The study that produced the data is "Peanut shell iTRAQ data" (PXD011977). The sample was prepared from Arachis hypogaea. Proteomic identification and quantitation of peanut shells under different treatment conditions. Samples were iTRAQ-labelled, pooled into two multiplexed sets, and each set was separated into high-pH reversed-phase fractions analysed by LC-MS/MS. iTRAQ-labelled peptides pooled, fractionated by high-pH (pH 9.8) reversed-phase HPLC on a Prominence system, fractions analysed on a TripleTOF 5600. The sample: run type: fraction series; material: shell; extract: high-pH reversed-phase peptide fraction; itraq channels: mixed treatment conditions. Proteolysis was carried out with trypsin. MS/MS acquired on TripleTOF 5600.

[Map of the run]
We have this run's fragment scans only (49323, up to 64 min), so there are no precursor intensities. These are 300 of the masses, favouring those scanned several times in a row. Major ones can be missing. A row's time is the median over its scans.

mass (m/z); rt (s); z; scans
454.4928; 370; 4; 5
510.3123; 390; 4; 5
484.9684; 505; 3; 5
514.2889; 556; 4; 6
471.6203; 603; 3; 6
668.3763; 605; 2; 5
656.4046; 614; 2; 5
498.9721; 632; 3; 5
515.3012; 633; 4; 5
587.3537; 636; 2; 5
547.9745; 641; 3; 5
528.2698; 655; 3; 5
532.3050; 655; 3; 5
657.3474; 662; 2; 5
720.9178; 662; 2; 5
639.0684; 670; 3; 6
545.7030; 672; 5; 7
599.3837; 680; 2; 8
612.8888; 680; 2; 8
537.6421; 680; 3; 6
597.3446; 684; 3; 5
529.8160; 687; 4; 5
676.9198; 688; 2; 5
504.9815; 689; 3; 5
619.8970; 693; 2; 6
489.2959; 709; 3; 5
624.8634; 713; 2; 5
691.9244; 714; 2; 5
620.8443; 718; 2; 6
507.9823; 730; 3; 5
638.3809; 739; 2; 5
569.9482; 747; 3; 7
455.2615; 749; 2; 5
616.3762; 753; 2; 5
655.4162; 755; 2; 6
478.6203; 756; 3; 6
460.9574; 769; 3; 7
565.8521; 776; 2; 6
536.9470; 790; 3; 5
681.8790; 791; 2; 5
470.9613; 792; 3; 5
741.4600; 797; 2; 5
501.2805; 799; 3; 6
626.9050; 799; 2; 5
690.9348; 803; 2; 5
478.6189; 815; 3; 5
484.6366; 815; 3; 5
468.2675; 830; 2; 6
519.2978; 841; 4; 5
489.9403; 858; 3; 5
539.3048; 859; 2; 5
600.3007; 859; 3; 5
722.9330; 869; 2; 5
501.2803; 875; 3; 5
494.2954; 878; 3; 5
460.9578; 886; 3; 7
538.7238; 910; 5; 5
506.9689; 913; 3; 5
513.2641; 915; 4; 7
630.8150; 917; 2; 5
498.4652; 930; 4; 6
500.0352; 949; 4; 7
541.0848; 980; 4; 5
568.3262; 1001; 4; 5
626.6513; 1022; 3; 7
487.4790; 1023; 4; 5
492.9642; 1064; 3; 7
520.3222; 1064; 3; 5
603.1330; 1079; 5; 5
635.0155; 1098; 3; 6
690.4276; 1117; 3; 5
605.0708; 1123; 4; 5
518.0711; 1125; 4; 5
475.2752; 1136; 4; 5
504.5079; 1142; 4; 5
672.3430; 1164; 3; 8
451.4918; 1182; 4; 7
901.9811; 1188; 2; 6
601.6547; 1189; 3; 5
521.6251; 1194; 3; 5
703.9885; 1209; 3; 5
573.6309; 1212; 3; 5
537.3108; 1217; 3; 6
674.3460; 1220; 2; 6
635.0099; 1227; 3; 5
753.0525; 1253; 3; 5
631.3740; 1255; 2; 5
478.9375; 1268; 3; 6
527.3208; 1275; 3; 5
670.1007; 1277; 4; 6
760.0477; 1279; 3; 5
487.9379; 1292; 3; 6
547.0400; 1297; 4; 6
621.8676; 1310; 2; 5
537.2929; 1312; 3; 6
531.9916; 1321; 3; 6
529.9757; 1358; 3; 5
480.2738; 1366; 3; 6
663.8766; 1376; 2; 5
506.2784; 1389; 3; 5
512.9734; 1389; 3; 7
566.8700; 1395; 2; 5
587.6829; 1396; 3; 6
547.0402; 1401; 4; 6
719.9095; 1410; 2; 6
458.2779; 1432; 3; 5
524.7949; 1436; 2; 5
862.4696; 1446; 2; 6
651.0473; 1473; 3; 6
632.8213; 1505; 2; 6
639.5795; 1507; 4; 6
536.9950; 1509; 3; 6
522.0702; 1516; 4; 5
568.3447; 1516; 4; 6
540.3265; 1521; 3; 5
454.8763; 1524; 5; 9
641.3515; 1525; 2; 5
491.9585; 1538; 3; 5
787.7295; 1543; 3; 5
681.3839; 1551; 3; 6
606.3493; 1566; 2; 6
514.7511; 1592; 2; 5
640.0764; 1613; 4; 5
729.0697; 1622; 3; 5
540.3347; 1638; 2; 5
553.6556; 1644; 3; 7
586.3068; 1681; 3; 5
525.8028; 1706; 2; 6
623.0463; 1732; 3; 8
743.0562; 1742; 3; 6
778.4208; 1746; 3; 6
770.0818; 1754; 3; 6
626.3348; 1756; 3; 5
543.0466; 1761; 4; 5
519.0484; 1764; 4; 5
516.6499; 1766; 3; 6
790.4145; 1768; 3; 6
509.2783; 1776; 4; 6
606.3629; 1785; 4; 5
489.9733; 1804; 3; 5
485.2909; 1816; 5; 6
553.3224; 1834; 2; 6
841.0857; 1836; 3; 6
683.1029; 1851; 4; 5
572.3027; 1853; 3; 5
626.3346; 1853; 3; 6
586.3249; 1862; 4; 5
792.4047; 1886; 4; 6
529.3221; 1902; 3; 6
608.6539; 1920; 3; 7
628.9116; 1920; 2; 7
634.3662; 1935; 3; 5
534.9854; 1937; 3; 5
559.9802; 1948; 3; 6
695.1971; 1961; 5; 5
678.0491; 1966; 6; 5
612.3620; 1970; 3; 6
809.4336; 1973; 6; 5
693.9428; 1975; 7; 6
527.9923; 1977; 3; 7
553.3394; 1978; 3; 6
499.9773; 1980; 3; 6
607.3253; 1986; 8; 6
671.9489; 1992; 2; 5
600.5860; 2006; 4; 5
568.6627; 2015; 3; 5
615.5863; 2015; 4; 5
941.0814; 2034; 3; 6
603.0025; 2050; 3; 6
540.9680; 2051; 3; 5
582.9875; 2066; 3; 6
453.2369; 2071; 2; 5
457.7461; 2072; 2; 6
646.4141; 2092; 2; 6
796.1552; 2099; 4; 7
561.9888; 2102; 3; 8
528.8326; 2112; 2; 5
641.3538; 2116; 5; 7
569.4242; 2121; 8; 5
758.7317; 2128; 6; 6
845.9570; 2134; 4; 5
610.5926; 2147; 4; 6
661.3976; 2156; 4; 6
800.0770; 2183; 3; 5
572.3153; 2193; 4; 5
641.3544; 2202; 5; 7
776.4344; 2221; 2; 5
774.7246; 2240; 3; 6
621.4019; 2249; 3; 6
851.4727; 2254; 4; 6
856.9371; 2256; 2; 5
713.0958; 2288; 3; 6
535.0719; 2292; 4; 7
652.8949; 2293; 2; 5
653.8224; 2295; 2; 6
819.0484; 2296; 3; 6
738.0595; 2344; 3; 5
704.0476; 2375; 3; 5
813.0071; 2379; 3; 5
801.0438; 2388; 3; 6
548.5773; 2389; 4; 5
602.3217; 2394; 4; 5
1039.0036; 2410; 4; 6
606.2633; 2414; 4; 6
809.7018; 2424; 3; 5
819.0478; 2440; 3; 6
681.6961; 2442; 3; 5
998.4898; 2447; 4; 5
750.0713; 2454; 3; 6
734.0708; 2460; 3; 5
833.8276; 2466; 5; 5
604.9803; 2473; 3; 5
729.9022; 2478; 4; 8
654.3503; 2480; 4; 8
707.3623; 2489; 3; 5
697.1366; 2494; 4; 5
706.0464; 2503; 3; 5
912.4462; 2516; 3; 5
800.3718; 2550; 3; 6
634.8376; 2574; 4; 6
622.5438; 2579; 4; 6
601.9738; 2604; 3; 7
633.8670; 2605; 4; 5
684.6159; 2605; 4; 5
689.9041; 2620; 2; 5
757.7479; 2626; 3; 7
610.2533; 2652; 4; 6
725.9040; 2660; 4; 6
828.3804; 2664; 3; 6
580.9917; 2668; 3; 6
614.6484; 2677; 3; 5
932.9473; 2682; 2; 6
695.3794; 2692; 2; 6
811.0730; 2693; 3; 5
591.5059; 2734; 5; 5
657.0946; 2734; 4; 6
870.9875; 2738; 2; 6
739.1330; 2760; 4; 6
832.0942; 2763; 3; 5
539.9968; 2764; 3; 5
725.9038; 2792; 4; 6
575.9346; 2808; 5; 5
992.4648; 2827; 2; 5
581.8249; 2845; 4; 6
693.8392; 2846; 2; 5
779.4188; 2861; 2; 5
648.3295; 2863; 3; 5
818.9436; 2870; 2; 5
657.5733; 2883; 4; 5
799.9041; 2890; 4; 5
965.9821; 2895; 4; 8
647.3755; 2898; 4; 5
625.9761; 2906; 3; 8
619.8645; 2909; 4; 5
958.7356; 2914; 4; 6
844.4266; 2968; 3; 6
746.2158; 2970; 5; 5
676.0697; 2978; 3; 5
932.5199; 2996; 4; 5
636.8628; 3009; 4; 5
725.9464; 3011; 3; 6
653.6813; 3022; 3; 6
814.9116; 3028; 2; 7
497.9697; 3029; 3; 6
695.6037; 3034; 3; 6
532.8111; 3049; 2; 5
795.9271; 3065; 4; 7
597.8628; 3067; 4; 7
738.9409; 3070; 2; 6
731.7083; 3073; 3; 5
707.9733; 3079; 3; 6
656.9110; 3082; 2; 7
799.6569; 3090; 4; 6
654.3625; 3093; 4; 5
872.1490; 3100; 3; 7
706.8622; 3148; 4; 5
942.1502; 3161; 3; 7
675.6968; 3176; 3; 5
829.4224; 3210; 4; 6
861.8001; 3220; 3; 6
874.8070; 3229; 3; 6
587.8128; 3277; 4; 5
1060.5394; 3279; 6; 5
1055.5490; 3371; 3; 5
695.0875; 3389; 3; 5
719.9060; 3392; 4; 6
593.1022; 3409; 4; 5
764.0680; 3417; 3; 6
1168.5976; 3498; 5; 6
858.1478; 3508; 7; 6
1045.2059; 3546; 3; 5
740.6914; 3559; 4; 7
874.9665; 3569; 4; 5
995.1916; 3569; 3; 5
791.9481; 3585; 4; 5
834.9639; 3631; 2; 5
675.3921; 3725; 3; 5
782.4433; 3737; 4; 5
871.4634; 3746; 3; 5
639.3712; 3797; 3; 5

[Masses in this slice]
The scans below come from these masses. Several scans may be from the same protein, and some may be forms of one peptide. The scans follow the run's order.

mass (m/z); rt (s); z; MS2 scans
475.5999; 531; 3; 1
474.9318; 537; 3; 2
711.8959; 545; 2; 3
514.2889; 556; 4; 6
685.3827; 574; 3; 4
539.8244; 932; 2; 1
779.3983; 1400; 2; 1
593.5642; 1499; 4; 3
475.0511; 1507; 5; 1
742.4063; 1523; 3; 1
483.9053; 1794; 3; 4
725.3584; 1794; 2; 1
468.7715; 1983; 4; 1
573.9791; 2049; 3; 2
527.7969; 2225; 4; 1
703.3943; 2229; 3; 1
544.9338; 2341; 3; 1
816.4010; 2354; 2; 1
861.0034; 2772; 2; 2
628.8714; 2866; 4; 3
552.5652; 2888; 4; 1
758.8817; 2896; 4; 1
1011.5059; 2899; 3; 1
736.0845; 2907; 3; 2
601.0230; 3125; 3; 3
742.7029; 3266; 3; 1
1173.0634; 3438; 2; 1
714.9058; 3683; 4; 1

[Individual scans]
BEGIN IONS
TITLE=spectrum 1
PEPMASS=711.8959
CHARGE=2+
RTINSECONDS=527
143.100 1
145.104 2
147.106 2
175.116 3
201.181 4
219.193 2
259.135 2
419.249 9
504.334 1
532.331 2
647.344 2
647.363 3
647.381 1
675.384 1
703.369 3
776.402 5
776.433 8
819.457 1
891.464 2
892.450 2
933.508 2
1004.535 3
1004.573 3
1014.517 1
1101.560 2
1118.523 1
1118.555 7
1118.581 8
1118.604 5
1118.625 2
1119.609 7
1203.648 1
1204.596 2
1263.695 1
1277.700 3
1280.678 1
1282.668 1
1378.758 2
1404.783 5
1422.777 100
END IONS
Matches: {"[iTRAQ8plex]-NIDTANTLTR": "confident, 99%"}
Protein: aldehyde dehydrogenase (NAD(+)) (Ahy_A03g011066, A0A445DPK7)
Fragment matches:
175.116: y1
259.135: y2-NH3
419.249: b1
532.331: b2
647.363: b3
675.384: y6
776.433: y7
819.457: b5
891.464: y8
933.508: b6
1004.535: y9

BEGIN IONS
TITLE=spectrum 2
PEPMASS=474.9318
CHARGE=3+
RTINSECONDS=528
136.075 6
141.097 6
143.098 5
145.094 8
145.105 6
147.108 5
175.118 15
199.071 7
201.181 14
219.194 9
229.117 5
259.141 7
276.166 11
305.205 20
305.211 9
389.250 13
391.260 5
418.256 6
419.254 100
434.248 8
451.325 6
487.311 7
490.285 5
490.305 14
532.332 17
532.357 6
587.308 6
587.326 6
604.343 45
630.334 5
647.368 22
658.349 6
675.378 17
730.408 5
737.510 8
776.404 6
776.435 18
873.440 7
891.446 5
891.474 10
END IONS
The same neutral mass as scan 1, in a different charge state and at about the same time. Shared peaks include scan 1's b1, b2, b3, y1, y6, y7 and y8.
Matches: {"[iTRAQ8plex]-NIDTANTLTR": "confident, 99%"}
Protein: aldehyde dehydrogenase (NAD(+)) (Ahy_A03g011066, A0A445DPK7)
Fragment matches:
175.118: y1
229.117: int(ID)
259.141: y2-NH3
276.166: y2
305.211: tag ion
389.250: y3
391.260: a1
419.254: b1
490.305: y4
532.332: b2
587.308: y5-NH3
604.343: y5
630.334: b3-NH3
647.368: b3
658.349: y6-NH3
675.378: y6
730.408: b4-H2O
776.435: y7
873.440: y8-H2O
891.446: y8

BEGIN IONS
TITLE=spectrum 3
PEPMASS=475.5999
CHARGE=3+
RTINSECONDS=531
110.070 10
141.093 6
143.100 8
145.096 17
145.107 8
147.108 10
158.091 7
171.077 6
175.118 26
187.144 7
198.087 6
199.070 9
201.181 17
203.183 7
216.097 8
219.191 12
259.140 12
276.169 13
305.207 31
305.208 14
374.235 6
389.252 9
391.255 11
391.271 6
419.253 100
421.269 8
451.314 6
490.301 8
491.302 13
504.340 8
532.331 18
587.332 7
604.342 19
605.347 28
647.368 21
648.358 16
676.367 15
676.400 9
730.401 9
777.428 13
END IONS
Matches: {"[iTRAQ8plex]-NIDTANTLTR as its M+2 isotope": "probable, 95%"}
Protein: aldehyde dehydrogenase (NAD(+)) (Ahy_A03g011066, A0A445DPK7)
Fragment matches:
158.091: y1-NH3
175.118: y1
198.087: int(NT-H2O)
216.097: int(NT)
259.140: y2-NH3
276.169: y2
389.252: y3
391.255: a1
419.253: b1
490.301: y4
504.340: a2
532.331: b2
604.342: y5
605.347: y5 13C
647.368: b3
730.401: b4-H2O

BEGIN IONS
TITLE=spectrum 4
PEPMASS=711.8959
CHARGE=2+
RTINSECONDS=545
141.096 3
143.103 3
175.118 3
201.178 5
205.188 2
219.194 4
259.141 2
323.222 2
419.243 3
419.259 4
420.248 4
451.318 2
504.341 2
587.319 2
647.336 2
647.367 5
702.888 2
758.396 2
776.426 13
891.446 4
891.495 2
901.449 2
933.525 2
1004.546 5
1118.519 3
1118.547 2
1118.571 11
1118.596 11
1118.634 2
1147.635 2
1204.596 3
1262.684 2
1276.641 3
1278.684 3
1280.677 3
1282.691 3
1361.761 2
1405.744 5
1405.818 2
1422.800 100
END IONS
Same precursor as scan 1 and at about the same time. Recurring here: scan 1's b1, b3, y1, y7, y8 and y9.
Matches: {"[iTRAQ8plex]-NIDTANTLTR": "confident, 99%"}
Protein: aldehyde dehydrogenase (NAD(+)) (Ahy_A03g011066, A0A445DPK7)
Fragment matches:
175.118: y1
259.141: y2-NH3
419.259: b1
504.341: a2
587.319: y5-NH3
647.367: b3
702.888: p-H2O 2+
776.426: y7
891.446: y8
1004.546: y9
1147.635: b8

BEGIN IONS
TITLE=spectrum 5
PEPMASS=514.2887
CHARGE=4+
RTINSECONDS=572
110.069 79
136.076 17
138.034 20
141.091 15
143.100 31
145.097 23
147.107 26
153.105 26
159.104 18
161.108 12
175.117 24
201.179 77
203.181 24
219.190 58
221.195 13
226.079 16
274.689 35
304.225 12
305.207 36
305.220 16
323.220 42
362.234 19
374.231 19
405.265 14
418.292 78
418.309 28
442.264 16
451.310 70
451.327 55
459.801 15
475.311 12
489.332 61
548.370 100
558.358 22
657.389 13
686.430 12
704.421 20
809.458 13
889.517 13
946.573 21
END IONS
Matches: {"[iTRAQ8plex]-IASQNAENLSSSPK[iTRAQ8plex]": "confident, 99%"}
Protein: MI domain-containing protein (Ahy_B01g054119, A0A445ATC1)
Fragment matches:
274.689: y2 2+
418.292: b1
451.310: y1
489.332: b2
548.370: y2
558.358: b3-H2O
704.421: b4
809.458: y5
889.517: b6

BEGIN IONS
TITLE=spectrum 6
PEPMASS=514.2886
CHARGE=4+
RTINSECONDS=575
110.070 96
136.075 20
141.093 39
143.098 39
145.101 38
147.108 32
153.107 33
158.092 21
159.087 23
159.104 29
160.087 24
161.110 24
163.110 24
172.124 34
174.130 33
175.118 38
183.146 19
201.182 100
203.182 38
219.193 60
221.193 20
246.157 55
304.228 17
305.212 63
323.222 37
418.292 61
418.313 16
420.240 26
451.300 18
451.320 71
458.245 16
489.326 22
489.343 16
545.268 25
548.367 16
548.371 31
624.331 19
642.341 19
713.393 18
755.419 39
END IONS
The same precursor as scan 5 and at about the same time. Recurring here: that scan's b1, b2, y1 and y2.
Matches: {"[iTRAQ8plex]-IASQNAENLSSSPK[iTRAQ8plex]": "probable, 90%"}
Protein: MI domain-containing protein (Ahy_B01g054119, A0A445ATC1)
Fragment matches:
305.212: tag ion
418.292: b1
451.320: y1
489.326: b2
548.371: y2

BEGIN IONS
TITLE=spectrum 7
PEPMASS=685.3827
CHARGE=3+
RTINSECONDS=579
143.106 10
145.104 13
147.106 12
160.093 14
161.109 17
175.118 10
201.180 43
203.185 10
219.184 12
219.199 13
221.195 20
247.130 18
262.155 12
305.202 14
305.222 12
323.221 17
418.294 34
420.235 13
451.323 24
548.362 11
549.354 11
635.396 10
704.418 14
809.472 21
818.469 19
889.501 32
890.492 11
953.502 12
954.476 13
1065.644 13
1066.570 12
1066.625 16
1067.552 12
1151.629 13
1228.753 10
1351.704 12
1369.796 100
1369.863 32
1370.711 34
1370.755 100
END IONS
Same neutral mass as scan 5, at another charge and at about the same time. The peaks in common include that scan's b1, b4, b6, y2 and y5.
Matches: {"[iTRAQ8plex]-IASQNAENLSSSPK[iTRAQ8plex]": "confident, 99%"}
Protein: MI domain-containing protein (Ahy_B01g054119, A0A445ATC1)
Fragment matches:
418.294: b1
451.323: y1
548.362: y2
635.396: y3
704.418: b4
809.472: y5
818.469: b5
889.501: b6

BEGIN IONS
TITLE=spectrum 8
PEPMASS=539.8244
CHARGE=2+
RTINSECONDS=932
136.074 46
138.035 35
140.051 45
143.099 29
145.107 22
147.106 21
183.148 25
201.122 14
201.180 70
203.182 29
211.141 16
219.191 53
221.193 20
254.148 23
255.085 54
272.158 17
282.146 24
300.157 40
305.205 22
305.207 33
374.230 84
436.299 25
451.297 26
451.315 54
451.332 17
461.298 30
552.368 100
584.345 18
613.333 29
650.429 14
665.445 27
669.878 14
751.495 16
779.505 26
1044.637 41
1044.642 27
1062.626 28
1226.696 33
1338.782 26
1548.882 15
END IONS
Matches: {"[Acetyl]-GSLNITK[iTRAQ8plex]": "confident, 99%"}
Protein: Glycosyltransferase (Ahy_A06g030587, A0A445CWT8)
Fragment matches:
272.158: a3
282.146: b3-H2O
300.157: b3
451.315: y1
552.368: y2
665.445: y3
779.505: y4

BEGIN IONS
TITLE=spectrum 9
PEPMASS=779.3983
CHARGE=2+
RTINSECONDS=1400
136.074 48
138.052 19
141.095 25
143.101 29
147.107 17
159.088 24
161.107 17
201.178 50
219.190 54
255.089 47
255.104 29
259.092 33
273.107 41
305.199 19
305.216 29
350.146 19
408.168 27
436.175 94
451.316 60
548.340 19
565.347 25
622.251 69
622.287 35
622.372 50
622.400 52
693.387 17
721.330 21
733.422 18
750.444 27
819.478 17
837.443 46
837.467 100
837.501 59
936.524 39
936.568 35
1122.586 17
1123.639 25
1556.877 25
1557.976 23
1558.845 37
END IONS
Matches: {"[Acetyl]-TEYWVSQGNK[iTRAQ8plex]": "confident, 99%"}
Protein: Matrin-type domain-containing protein (Ahy_B08g088986, A0A444XWC2)
Fragment matches:
136.074: imm Y
273.107: b2
350.146: int(YW)
436.175: b3
451.316: y1
548.340: y2-NH3
622.251: b4
622.372: y3
721.330: b5
733.422: y4-NH3
750.444: y4
819.478: y5-H2O
837.467: y5
936.524: y6

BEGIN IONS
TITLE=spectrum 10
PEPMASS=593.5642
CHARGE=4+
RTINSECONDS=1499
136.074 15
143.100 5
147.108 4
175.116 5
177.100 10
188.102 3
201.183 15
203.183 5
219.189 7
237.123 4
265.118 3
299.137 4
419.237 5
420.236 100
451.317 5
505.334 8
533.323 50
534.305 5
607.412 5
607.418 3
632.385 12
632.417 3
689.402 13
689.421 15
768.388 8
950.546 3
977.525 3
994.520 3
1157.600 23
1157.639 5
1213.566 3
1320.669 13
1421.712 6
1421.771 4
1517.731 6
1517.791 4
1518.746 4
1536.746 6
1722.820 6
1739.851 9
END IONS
Matches: {"[iTRAQ8plex]-DIVGFNTYYEEEK[iTRAQ8plex]R": "confident, 99%"}
Protein: Uncharacterized protein (Ahy_A04g017068, A0A445D9V5)
Fragment matches:
136.074: imm Y
175.116: y1
237.123: int(TY-CO)
265.118: int(TY)
420.236: b1
505.334: a2
533.323: b2
607.418: y2
632.385: b3
689.421: b4
768.388: y9 2+
977.525: y5-NH3
1157.600: y6
1320.669: y7
1421.712: y8
1517.731: y9-H2O
1518.746: y9-NH3
1722.820: y11-NH3
1739.851: y11

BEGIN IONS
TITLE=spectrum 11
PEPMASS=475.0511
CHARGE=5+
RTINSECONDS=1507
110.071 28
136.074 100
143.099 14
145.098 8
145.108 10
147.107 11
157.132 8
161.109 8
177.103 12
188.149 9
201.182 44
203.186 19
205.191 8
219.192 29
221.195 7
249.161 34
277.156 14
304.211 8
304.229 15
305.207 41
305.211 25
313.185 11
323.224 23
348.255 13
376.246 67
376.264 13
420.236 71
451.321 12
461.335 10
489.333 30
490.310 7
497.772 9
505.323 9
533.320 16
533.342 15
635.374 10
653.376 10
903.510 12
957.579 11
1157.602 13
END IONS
The same neutral mass as scan 10, at another charge and at about the same time. The peaks in common include that scan's b1, b2 and y6.
Matches: {"[iTRAQ8plex]-DIVGFNTYYEEEK[iTRAQ8plex]R": "probable, 90%"}
Protein: Uncharacterized protein (Ahy_A04g017068, A0A445D9V5)
Fragment matches:
136.074: imm Y
304.211: y2 2+
305.211: tag ion
420.236: b1
497.772: y5 2+
505.323: a2
533.320: b2
1157.602: y6

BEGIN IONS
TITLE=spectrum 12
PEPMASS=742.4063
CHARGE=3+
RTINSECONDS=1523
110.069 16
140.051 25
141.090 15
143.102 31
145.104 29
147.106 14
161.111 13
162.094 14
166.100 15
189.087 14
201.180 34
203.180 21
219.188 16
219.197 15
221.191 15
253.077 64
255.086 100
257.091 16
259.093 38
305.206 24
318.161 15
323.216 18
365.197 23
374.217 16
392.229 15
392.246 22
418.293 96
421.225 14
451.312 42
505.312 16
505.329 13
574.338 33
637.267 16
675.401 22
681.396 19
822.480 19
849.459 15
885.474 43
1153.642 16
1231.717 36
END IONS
Matches: {"[iTRAQ8plex]-IPPPESM[Oxidation]PSFEEIK[iTRAQ8plex]": "probable, 90%"}
Protein: Uncharacterized protein (Ahy_A04g017068, A0A445D9V5)
Fragment matches:
418.293: b1
451.312: y1
822.480: y4
1153.642: y7

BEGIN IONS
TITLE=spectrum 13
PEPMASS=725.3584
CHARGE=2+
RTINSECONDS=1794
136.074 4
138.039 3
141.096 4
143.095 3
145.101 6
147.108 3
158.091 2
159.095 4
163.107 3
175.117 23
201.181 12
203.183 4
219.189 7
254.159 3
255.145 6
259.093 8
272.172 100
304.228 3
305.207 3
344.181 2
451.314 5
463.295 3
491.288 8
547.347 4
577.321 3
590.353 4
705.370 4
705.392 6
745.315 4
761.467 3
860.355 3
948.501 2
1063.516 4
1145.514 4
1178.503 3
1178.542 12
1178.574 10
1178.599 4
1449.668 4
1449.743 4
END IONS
Matches: {"[iTRAQ8plex]-WVDGWDDPR": "confident, 99%"}
Protein: glutamine--tRNA ligase (Ahy_B09g099860, A0A444XUY1)
Fragment matches:
158.091: y1-NH3
159.095: imm W
175.117: y1
255.145: y2-NH3
272.172: y2
463.295: a1
491.288: b1
590.353: b2
705.392: b3
745.315: y6
860.355: y7
948.501: b5
1063.516: b6
1178.542: b7

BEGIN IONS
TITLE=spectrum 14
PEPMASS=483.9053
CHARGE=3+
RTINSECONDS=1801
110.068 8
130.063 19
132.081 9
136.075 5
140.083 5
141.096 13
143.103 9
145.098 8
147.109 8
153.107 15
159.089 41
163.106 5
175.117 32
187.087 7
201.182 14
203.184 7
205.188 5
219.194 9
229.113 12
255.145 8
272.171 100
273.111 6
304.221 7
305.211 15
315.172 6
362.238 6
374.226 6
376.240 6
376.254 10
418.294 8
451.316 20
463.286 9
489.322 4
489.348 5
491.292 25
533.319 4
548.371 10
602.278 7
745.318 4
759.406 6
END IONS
The same neutral mass as scan 13, in a different charge state and at about the same time. Shared peaks include scan 13's b1, y1, y2 and y6.
Matches: {"[iTRAQ8plex]-WVDGWDDPR": "confident, 99%"}
Protein: glutamine--tRNA ligase (Ahy_B09g099860, A0A444XUY1)
Fragment matches:
159.089: imm W
175.117: y1
255.145: y2-NH3
272.171: y2
305.211: tag ion
491.292: b1
745.318: y6

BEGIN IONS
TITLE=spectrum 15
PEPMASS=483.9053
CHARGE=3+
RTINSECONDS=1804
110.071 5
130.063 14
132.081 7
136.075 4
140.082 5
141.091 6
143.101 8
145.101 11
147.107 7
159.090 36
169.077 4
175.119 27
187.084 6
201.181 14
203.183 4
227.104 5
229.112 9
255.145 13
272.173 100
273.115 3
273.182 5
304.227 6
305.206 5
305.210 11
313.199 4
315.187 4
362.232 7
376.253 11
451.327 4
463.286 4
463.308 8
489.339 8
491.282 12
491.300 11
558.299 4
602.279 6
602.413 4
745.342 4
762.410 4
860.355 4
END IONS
Same precursor as scan 14 and at about the same time. Shared peaks include that scan's b1, y1 and y2.
Matches: {"[iTRAQ8plex]-WVDGWDDPR": "confident, 99%"}
Protein: glutamine--tRNA ligase (Ahy_B09g099860, A0A444XUY1)
Fragment matches:
159.090: imm W
175.119: y1
255.145: y2-NH3
272.173: y2
491.300: b1
762.410: b4
860.355: y7

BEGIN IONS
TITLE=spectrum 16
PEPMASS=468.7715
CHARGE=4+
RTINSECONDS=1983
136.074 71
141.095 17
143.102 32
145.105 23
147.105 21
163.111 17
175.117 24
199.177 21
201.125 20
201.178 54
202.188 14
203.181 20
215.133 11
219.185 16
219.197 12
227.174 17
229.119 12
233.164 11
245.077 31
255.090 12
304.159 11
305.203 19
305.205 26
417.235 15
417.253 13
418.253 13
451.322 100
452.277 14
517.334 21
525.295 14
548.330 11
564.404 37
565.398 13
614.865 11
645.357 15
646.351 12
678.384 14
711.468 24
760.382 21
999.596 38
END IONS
Matches: {"[iTRAQ8plex]-FK[iTRAQ8plex]DLDEVIER": "confident, 99%"}
Protein: aldehyde dehydrogenase (NAD(+)) (Ahy_A03g011066, A0A445DPK7)
Fragment matches:
175.117: y1
304.159: y2
417.253: y3
452.277: b1
548.330: b4-NH3 2+
645.357: y5
760.382: y6
999.596: b3

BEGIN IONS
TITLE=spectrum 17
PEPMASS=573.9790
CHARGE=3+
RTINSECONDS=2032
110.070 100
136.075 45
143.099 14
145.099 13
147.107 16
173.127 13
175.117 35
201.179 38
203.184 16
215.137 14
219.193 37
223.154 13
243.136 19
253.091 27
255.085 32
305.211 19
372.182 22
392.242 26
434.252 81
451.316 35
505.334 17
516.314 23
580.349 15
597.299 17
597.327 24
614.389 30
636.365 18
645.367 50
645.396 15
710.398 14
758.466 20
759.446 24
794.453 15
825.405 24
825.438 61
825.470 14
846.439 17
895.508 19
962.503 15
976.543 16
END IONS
Matches: {"[iTRAQ8plex]-EYIDHIEEIVR": "confident, 99%"}
Protein: glutamine--tRNA ligase (Ahy_B09g099860, A0A444XUY1)
Fragment matches:
110.070: imm H
136.075: imm Y
175.117: y1
243.136: int(IE)
372.182: int(IEE)
434.252: b1
516.314: y4
597.327: b2
645.367: y5
710.398: b3
825.438: b4
895.508: y7
962.503: b5

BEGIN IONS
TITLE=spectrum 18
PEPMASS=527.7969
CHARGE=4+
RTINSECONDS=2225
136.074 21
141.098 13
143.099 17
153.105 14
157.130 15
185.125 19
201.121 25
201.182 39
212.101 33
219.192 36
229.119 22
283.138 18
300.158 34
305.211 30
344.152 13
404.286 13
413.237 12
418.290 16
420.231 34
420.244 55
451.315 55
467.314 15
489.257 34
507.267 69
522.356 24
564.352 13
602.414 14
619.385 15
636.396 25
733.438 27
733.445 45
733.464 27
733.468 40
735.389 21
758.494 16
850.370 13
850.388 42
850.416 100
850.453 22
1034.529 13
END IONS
Matches: {"[iTRAQ8plex]-DSLDDLALDIPNAK[iTRAQ8plex]": "confident, 99%"}
Protein: MI domain-containing protein (Ahy_B01g054119, A0A445ATC1)
Fragment matches:
283.138: int(PNA)
305.211: tag ion
413.237: int(DLAL)
420.244: b1
451.315: y1
489.257: b2-H2O
507.267: b2
522.356: y2
636.396: y3
733.445: y4
735.389: b4
850.416: b5
1034.529: b7

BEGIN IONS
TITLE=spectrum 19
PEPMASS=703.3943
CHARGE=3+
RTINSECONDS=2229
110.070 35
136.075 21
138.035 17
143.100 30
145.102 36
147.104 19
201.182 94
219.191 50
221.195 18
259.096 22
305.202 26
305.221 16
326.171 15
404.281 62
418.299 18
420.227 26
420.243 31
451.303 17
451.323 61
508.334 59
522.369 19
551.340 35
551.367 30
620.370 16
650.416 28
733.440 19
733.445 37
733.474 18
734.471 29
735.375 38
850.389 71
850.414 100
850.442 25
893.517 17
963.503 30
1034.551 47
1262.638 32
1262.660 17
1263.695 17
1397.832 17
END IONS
The same neutral mass as scan 18, in a different charge state and at about the same time. Recurring here: that scan's b1, b4, b5, b7, y1, y2 and y4.
Matches: {"[iTRAQ8plex]-DSLDDLALDIPNAK[iTRAQ8plex]": "confident, 99%"}
Protein: MI domain-containing protein (Ahy_B01g054119, A0A445ATC1)
Fragment matches:
326.171: int(DIP)
420.243: b1
451.323: y1
522.369: y2
620.370: b3
733.445: y4
735.375: b4
850.414: b5
963.503: b6
1034.551: b7
1262.638: b9

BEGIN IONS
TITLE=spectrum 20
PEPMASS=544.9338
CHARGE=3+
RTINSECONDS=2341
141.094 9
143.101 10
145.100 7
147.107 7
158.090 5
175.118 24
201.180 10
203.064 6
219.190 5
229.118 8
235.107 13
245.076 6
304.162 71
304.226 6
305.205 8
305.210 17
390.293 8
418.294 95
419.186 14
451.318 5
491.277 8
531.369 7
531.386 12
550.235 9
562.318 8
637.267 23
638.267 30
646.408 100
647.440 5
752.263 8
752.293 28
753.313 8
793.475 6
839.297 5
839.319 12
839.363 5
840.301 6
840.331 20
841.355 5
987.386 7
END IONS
Matches: {"[iTRAQ8plex]-LLDFSDSMDER as its M+1 isotope": "confident, 99%"}
Protein: Uncharacterized protein (Ahy_A04g017068, A0A445D9V5)
Fragment matches:
158.090: y1-NH3
175.118: y1
203.064: int(SD)
229.118: int(LD)
235.107: int(FS)
245.076: int(DE)
304.162: y2
305.210: tag ion
418.294: b1
419.186: y3
531.386: b2
550.235: y4
637.267: y5
638.267: y5 13C
646.408: b3
752.293: y6
793.475: b4
839.319: y7

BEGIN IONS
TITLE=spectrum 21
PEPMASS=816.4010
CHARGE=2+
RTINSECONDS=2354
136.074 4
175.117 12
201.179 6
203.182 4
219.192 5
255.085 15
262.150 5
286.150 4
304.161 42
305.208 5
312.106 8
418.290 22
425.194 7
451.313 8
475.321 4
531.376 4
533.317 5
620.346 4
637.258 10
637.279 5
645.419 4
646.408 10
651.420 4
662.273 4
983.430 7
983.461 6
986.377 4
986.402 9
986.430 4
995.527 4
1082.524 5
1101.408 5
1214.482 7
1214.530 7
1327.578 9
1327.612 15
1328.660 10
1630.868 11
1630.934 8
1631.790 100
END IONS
Matches: {"[iTRAQ8plex]-LLDFSDSMDER": "confident, 99%"}
Protein: Uncharacterized protein (Ahy_A04g017068, A0A445D9V5)
Fragment matches:
175.117: y1
286.150: y2-H2O
304.161: y2
305.208: tag ion
418.290: b1
531.376: b2
637.258: y5
646.408: b3
986.377: y8
995.527: b6
1101.408: y9
1214.482: y10

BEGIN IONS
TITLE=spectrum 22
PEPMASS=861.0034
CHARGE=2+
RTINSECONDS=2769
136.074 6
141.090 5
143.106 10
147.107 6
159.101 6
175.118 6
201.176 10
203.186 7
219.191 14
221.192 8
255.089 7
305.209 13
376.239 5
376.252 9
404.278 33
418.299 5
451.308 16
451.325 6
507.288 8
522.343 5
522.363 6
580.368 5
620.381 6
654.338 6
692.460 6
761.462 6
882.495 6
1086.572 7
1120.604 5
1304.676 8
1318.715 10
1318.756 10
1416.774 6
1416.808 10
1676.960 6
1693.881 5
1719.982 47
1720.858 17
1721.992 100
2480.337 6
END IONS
Matches: {"[iTRAQ8plex]-AMFIDFGLAK[iTRAQ8plex]": "probable, 90%"}
Protein: glutamine--tRNA ligase (Ahy_B09g099860, A0A444XUY1)
Fragment matches:
376.252: b1
451.325: y1
507.288: b2
522.363: y2
692.460: y4
882.495: b5
1086.572: b7

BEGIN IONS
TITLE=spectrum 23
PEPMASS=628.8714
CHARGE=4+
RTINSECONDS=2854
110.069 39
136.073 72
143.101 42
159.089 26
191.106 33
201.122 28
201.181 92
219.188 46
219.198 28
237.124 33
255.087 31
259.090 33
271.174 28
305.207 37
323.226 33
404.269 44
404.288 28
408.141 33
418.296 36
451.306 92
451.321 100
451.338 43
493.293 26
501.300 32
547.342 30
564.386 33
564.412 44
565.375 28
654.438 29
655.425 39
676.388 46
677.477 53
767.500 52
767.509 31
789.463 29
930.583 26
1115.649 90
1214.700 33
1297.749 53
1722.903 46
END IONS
Matches: {"[iTRAQ8plex]-VHLIYANVTYEDILLK[iTRAQ8plex]": "confident, 99%"}
Protein: NADH-cytochrome b5 reductase (Ahy_A06g028971, A0A445CS99)
Fragment matches:
110.069: imm H
136.073: imm Y
271.174: b2 2+
404.288: b1
408.141: int(YED)
451.321: y1
501.300: b6 2+
564.412: y2
677.477: y3
767.509: b4
930.583: b5
1115.649: b7
1214.700: b8
1297.749: b9-H2O
1722.903: b12

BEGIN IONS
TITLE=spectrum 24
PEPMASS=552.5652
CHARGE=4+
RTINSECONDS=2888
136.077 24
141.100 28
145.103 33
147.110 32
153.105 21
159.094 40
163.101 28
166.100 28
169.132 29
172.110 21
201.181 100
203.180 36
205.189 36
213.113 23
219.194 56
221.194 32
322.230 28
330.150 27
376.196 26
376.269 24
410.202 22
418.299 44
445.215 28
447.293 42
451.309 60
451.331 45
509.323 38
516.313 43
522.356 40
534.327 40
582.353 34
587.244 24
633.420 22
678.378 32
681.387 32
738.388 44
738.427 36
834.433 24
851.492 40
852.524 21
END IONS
Matches: {"[iTRAQ8plex]-AASFGIPPYSLFEAK[iTRAQ8plex] as its M+1 isotope": "possible, 60%"}
Protein: SUMO-activating enzyme subunit (Ahy_B08g089835, A0A444XYY5), if the peptide is right
Fragment matches:
136.077: imm Y
447.293: b2
516.313: b3-H2O
522.356: y2
534.327: b3
678.378: y9 2+
681.387: b4
851.492: b6

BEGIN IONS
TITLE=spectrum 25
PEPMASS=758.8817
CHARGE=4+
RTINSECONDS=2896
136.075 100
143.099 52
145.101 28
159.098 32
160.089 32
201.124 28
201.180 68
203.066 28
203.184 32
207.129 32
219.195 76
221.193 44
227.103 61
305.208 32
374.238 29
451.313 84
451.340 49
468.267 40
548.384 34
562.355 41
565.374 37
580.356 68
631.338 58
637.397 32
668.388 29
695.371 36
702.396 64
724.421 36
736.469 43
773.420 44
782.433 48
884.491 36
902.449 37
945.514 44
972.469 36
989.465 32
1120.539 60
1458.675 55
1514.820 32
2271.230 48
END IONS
Matches: {"[iTRAQ8plex]-YYAAESMLILDPETGEYSDEK[iTRAQ8plex]": "probable, 90%"}
Protein: Divinyl chlorophyllide a 8-vinyl-reductase, chloroplastic (Ahy_A10g047590, A0A445B319)
Fragment matches:
136.075: imm Y
305.208: tag ion
451.313: y1
468.267: b1
562.355: y2-H2O
580.356: y2
631.338: b2
695.371: y3
773.420: b4
782.433: y4
902.449: b5
989.465: b6
1120.539: b7
1458.675: y10

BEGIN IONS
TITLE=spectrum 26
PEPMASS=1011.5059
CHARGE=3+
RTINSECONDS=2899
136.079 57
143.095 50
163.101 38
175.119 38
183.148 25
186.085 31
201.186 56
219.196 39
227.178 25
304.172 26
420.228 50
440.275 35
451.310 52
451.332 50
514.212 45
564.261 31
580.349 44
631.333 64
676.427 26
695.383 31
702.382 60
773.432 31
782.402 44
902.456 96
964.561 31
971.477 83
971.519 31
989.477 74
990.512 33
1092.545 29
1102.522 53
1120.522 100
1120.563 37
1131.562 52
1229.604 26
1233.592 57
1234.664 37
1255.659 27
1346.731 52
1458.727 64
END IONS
Same neutral mass as scan 25, at another charge and at about the same time. Shared peaks include that scan's b2, b5, b6, b7, y1, y2 and y3.
Matches: {"[iTRAQ8plex]-YYAAESMLILDPETGEYSDEK[iTRAQ8plex]": "confident, 99%"}
Protein: Divinyl chlorophyllide a 8-vinyl-reductase, chloroplastic (Ahy_A10g047590, A0A445B319)
Fragment matches:
440.275: a1
451.310: y1
514.212: int(PETGE)
580.349: y2
631.333: b2
695.383: y3
702.382: b3
782.402: y4
902.456: b5
971.477: b6-H2O
989.477: b6
1102.522: b7-H2O
1120.522: b7
1131.562: y7
1233.592: b8

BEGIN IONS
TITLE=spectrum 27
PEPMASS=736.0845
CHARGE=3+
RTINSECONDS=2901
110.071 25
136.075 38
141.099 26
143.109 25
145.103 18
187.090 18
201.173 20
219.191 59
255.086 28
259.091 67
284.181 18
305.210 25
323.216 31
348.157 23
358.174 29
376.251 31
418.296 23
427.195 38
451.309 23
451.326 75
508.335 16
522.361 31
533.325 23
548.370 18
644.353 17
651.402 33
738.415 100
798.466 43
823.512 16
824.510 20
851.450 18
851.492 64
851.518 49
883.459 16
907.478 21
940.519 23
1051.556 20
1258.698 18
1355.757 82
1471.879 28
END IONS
Matches: {"[iTRAQ8plex]-AASFGIPPYSLFEAK[iTRAQ8plex]": "confident, 99%"}
Protein: SUMO-activating enzyme subunit (Ahy_B08g089835, A0A444XYY5)
Fragment matches:
136.075: imm Y
348.157: int(PYS)
376.251: b1
451.326: y1
522.361: y2
651.402: y3
738.415: b5
798.466: y4
851.492: b6
907.478: y14-NH3 2+
1258.698: y8
1355.757: y9

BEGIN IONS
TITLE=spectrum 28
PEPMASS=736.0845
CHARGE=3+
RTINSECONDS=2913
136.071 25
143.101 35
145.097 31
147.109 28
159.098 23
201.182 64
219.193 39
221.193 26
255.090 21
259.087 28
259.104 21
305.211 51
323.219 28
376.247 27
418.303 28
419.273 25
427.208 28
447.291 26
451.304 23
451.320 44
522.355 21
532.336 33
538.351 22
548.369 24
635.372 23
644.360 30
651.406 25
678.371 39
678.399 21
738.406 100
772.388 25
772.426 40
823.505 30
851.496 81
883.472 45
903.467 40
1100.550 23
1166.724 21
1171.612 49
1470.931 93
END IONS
Same precursor as scan 27 and at about the same time. Recurring here: scan 27's b1, b5, b6, y1, y2 and y3.
Matches: {"[iTRAQ8plex]-AASFGIPPYSLFEAK[iTRAQ8plex]": "confident, 99%"}
Protein: SUMO-activating enzyme subunit (Ahy_B08g089835, A0A444XYY5)
Fragment matches:
305.211: tag ion
376.247: b1
447.291: b2
451.320: y1
522.355: y2
651.406: y3
678.371: y9 2+
738.406: b5
851.496: b6

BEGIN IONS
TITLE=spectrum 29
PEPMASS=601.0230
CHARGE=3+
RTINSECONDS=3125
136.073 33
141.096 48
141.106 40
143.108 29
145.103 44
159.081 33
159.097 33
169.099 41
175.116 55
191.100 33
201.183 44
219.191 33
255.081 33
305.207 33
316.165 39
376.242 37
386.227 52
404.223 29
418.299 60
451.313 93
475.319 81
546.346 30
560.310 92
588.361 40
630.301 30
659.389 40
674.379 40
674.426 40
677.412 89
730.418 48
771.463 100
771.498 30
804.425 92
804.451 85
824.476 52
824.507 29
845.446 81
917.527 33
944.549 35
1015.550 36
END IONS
Matches: {"[iTRAQ8plex]-AVVDDILPPAFLAR": "probable, 90%"}
Protein: MI domain-containing protein (Ahy_B01g054119, A0A445ATC1)
Fragment matches:
175.116: y1
316.165: int(PAF)
386.227: y7 2+
475.319: b2
560.310: y5-NH3
771.463: y7
804.451: b5
917.527: b6

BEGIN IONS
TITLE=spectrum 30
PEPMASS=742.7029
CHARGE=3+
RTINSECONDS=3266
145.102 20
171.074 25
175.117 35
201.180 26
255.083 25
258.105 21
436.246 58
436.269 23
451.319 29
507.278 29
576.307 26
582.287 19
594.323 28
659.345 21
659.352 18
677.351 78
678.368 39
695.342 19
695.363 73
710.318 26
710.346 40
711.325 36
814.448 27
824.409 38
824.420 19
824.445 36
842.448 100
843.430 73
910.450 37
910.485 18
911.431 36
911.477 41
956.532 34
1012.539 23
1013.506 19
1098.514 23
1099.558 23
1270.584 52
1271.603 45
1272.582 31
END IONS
Matches: unidentified

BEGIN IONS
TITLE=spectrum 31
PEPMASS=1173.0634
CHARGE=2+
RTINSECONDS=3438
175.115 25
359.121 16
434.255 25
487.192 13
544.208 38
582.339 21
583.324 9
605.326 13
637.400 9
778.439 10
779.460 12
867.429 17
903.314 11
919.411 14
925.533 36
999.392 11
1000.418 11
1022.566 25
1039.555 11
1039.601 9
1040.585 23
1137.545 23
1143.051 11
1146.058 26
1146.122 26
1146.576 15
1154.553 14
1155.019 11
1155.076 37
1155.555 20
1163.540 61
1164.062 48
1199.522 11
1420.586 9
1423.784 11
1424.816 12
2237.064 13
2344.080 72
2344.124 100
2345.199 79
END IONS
Matches: none found

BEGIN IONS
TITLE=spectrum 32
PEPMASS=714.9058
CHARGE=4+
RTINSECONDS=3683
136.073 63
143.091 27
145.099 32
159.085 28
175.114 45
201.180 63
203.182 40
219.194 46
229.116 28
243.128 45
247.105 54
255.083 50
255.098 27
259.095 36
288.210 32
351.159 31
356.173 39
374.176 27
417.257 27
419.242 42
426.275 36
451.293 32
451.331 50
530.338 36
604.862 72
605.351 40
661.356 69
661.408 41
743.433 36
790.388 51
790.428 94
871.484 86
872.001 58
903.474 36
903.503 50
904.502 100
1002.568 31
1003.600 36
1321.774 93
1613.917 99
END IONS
Matches: {"[iTRAQ8plex]-NK[iTRAQ8plex]LEDLYEQIVLEMIELR": "confident, 99%"}
Protein: WD40 repeat-containing protein SMU1 (Ahy_B02g061420, A0A445AL57)
Fragment matches:
136.073: imm Y
288.210: y2
374.176: int(LEM)
417.257: y3
426.275: b2 2+
530.338: y4
604.862: b5 2+
661.408: b6 2+
790.428: y6
871.484: b9 2+
903.503: y7
1002.568: y8
1321.774: b6
1613.917: b8

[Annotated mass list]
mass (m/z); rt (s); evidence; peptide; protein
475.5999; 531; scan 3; [iTRAQ8plex]-NIDTANTLTR as its M+2 isotope; aldehyde dehydrogenase (NAD(+)) (A0A445DPK7)
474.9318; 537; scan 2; [iTRAQ8plex]-NIDTANTLTR; aldehyde dehydrogenase (NAD(+)) (A0A445DPK7)
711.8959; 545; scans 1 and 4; [iTRAQ8plex]-NIDTANTLTR; aldehyde dehydrogenase (NAD(+)) (A0A445DPK7)
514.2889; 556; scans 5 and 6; [iTRAQ8plex]-IASQNAENLSSSPK[iTRAQ8plex]; MI domain-containing protein (A0A445ATC1)
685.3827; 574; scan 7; [iTRAQ8plex]-IASQNAENLSSSPK[iTRAQ8plex]; MI domain-containing protein (A0A445ATC1)
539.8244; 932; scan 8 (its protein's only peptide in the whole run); [Acetyl]-GSLNITK[iTRAQ8plex]; Glycosyltransferase (A0A445CWT8) (rests on one peptide)
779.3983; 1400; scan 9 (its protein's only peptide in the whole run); [Acetyl]-TEYWVSQGNK[iTRAQ8plex]; Matrin-type domain-containing protein (A0A444XWC2) (rests on one peptide)
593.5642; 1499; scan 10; [iTRAQ8plex]-DIVGFNTYYEEEK[iTRAQ8plex]R; Uncharacterized protein (A0A445D9V5)
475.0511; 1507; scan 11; [iTRAQ8plex]-DIVGFNTYYEEEK[iTRAQ8plex]R; Uncharacterized protein (A0A445D9V5)
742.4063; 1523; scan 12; [iTRAQ8plex]-IPPPESM[Oxidation]PSFEEIK[iTRAQ8plex]; Uncharacterized protein (A0A445D9V5)
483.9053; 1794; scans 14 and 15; [iTRAQ8plex]-WVDGWDDPR; glutamine--tRNA ligase (A0A444XUY1)
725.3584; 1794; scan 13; [iTRAQ8plex]-WVDGWDDPR; glutamine--tRNA ligase (A0A444XUY1)
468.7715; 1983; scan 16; [iTRAQ8plex]-FK[iTRAQ8plex]DLDEVIER; aldehyde dehydrogenase (NAD(+)) (A0A445DPK7)
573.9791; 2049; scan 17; [iTRAQ8plex]-EYIDHIEEIVR; glutamine--tRNA ligase (A0A444XUY1)
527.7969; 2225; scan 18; [iTRAQ8plex]-DSLDDLALDIPNAK[iTRAQ8plex]; MI domain-containing protein (A0A445ATC1)
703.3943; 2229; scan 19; [iTRAQ8plex]-DSLDDLALDIPNAK[iTRAQ8plex]; MI domain-containing protein (A0A445ATC1)
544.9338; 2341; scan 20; [iTRAQ8plex]-LLDFSDSMDER as its M+1 isotope; Uncharacterized protein (A0A445D9V5)
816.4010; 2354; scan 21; [iTRAQ8plex]-LLDFSDSMDER; Uncharacterized protein (A0A445D9V5)
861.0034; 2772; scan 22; [iTRAQ8plex]-AMFIDFGLAK[iTRAQ8plex]; glutamine--tRNA ligase (A0A444XUY1)
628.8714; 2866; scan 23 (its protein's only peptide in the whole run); [iTRAQ8plex]-VHLIYANVTYEDILLK[iTRAQ8plex]; NADH-cytochrome b5 reductase (A0A445CS99) (rests on one peptide)
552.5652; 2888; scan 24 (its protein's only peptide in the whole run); [iTRAQ8plex]-AASFGIPPYSLFEAK[iTRAQ8plex] as its M+1 isotope (uncertain); SUMO-activating enzyme subunit (A0A444XYY5), if the peptide is right (rests on one peptide)
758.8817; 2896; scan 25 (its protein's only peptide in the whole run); [iTRAQ8plex]-YYAAESMLILDPETGEYSDEK[iTRAQ8plex]; Divinyl chlorophyllide a 8-vinyl-reductase, chloroplastic (A0A445B319) (rests on one peptide)
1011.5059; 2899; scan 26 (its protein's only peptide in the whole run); [iTRAQ8plex]-YYAAESMLILDPETGEYSDEK[iTRAQ8plex]; Divinyl chlorophyllide a 8-vinyl-reductase, chloroplastic (A0A445B319) (rests on one peptide)
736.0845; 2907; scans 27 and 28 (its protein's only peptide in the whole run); [iTRAQ8plex]-AASFGIPPYSLFEAK[iTRAQ8plex]; SUMO-activating enzyme subunit (A0A444XYY5) (rests on one peptide)
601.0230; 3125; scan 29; [iTRAQ8plex]-AVVDDILPPAFLAR; MI domain-containing protein (A0A445ATC1)
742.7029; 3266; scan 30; not assigned; -
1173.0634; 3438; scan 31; not assigned; -
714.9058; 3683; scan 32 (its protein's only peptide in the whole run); [iTRAQ8plex]-NK[iTRAQ8plex]LEDLYEQIVLEMIELR; WD40 repeat-containing protein SMU1 (A0A445AL57) (rests on one peptide)

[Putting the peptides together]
- Scans 1, 2, 3, 4 and 16: 2 peptides of aldehyde dehydrogenase (NAD(+)) (Ahy_A03g011066, A0A445DPK7). These scans cover residues 473-482 and 498-507 of its 557 residues.
- Scans 5, 6, 7, 18, 19 and 29: 3 peptides of MI domain-containing protein (Ahy_B01g054119, A0A445ATC1). These scans cover residues 18-31, 229-242 and 665-678 of its 954 residues.
- Scans 10, 11, 12, 20 and 21: 3 peptides of Uncharacterized protein (Ahy_A04g017068, A0A445D9V5). These scans cover residues 343-370 and 425-435 of its 446 residues.
- Scans 13, 14, 15, 17 and 22: 3 peptides of glutamine--tRNA ligase (Ahy_B09g099860, A0A444XUY1). These scans cover residues 290-299, 320-330 and 519-527 of its 794 residues.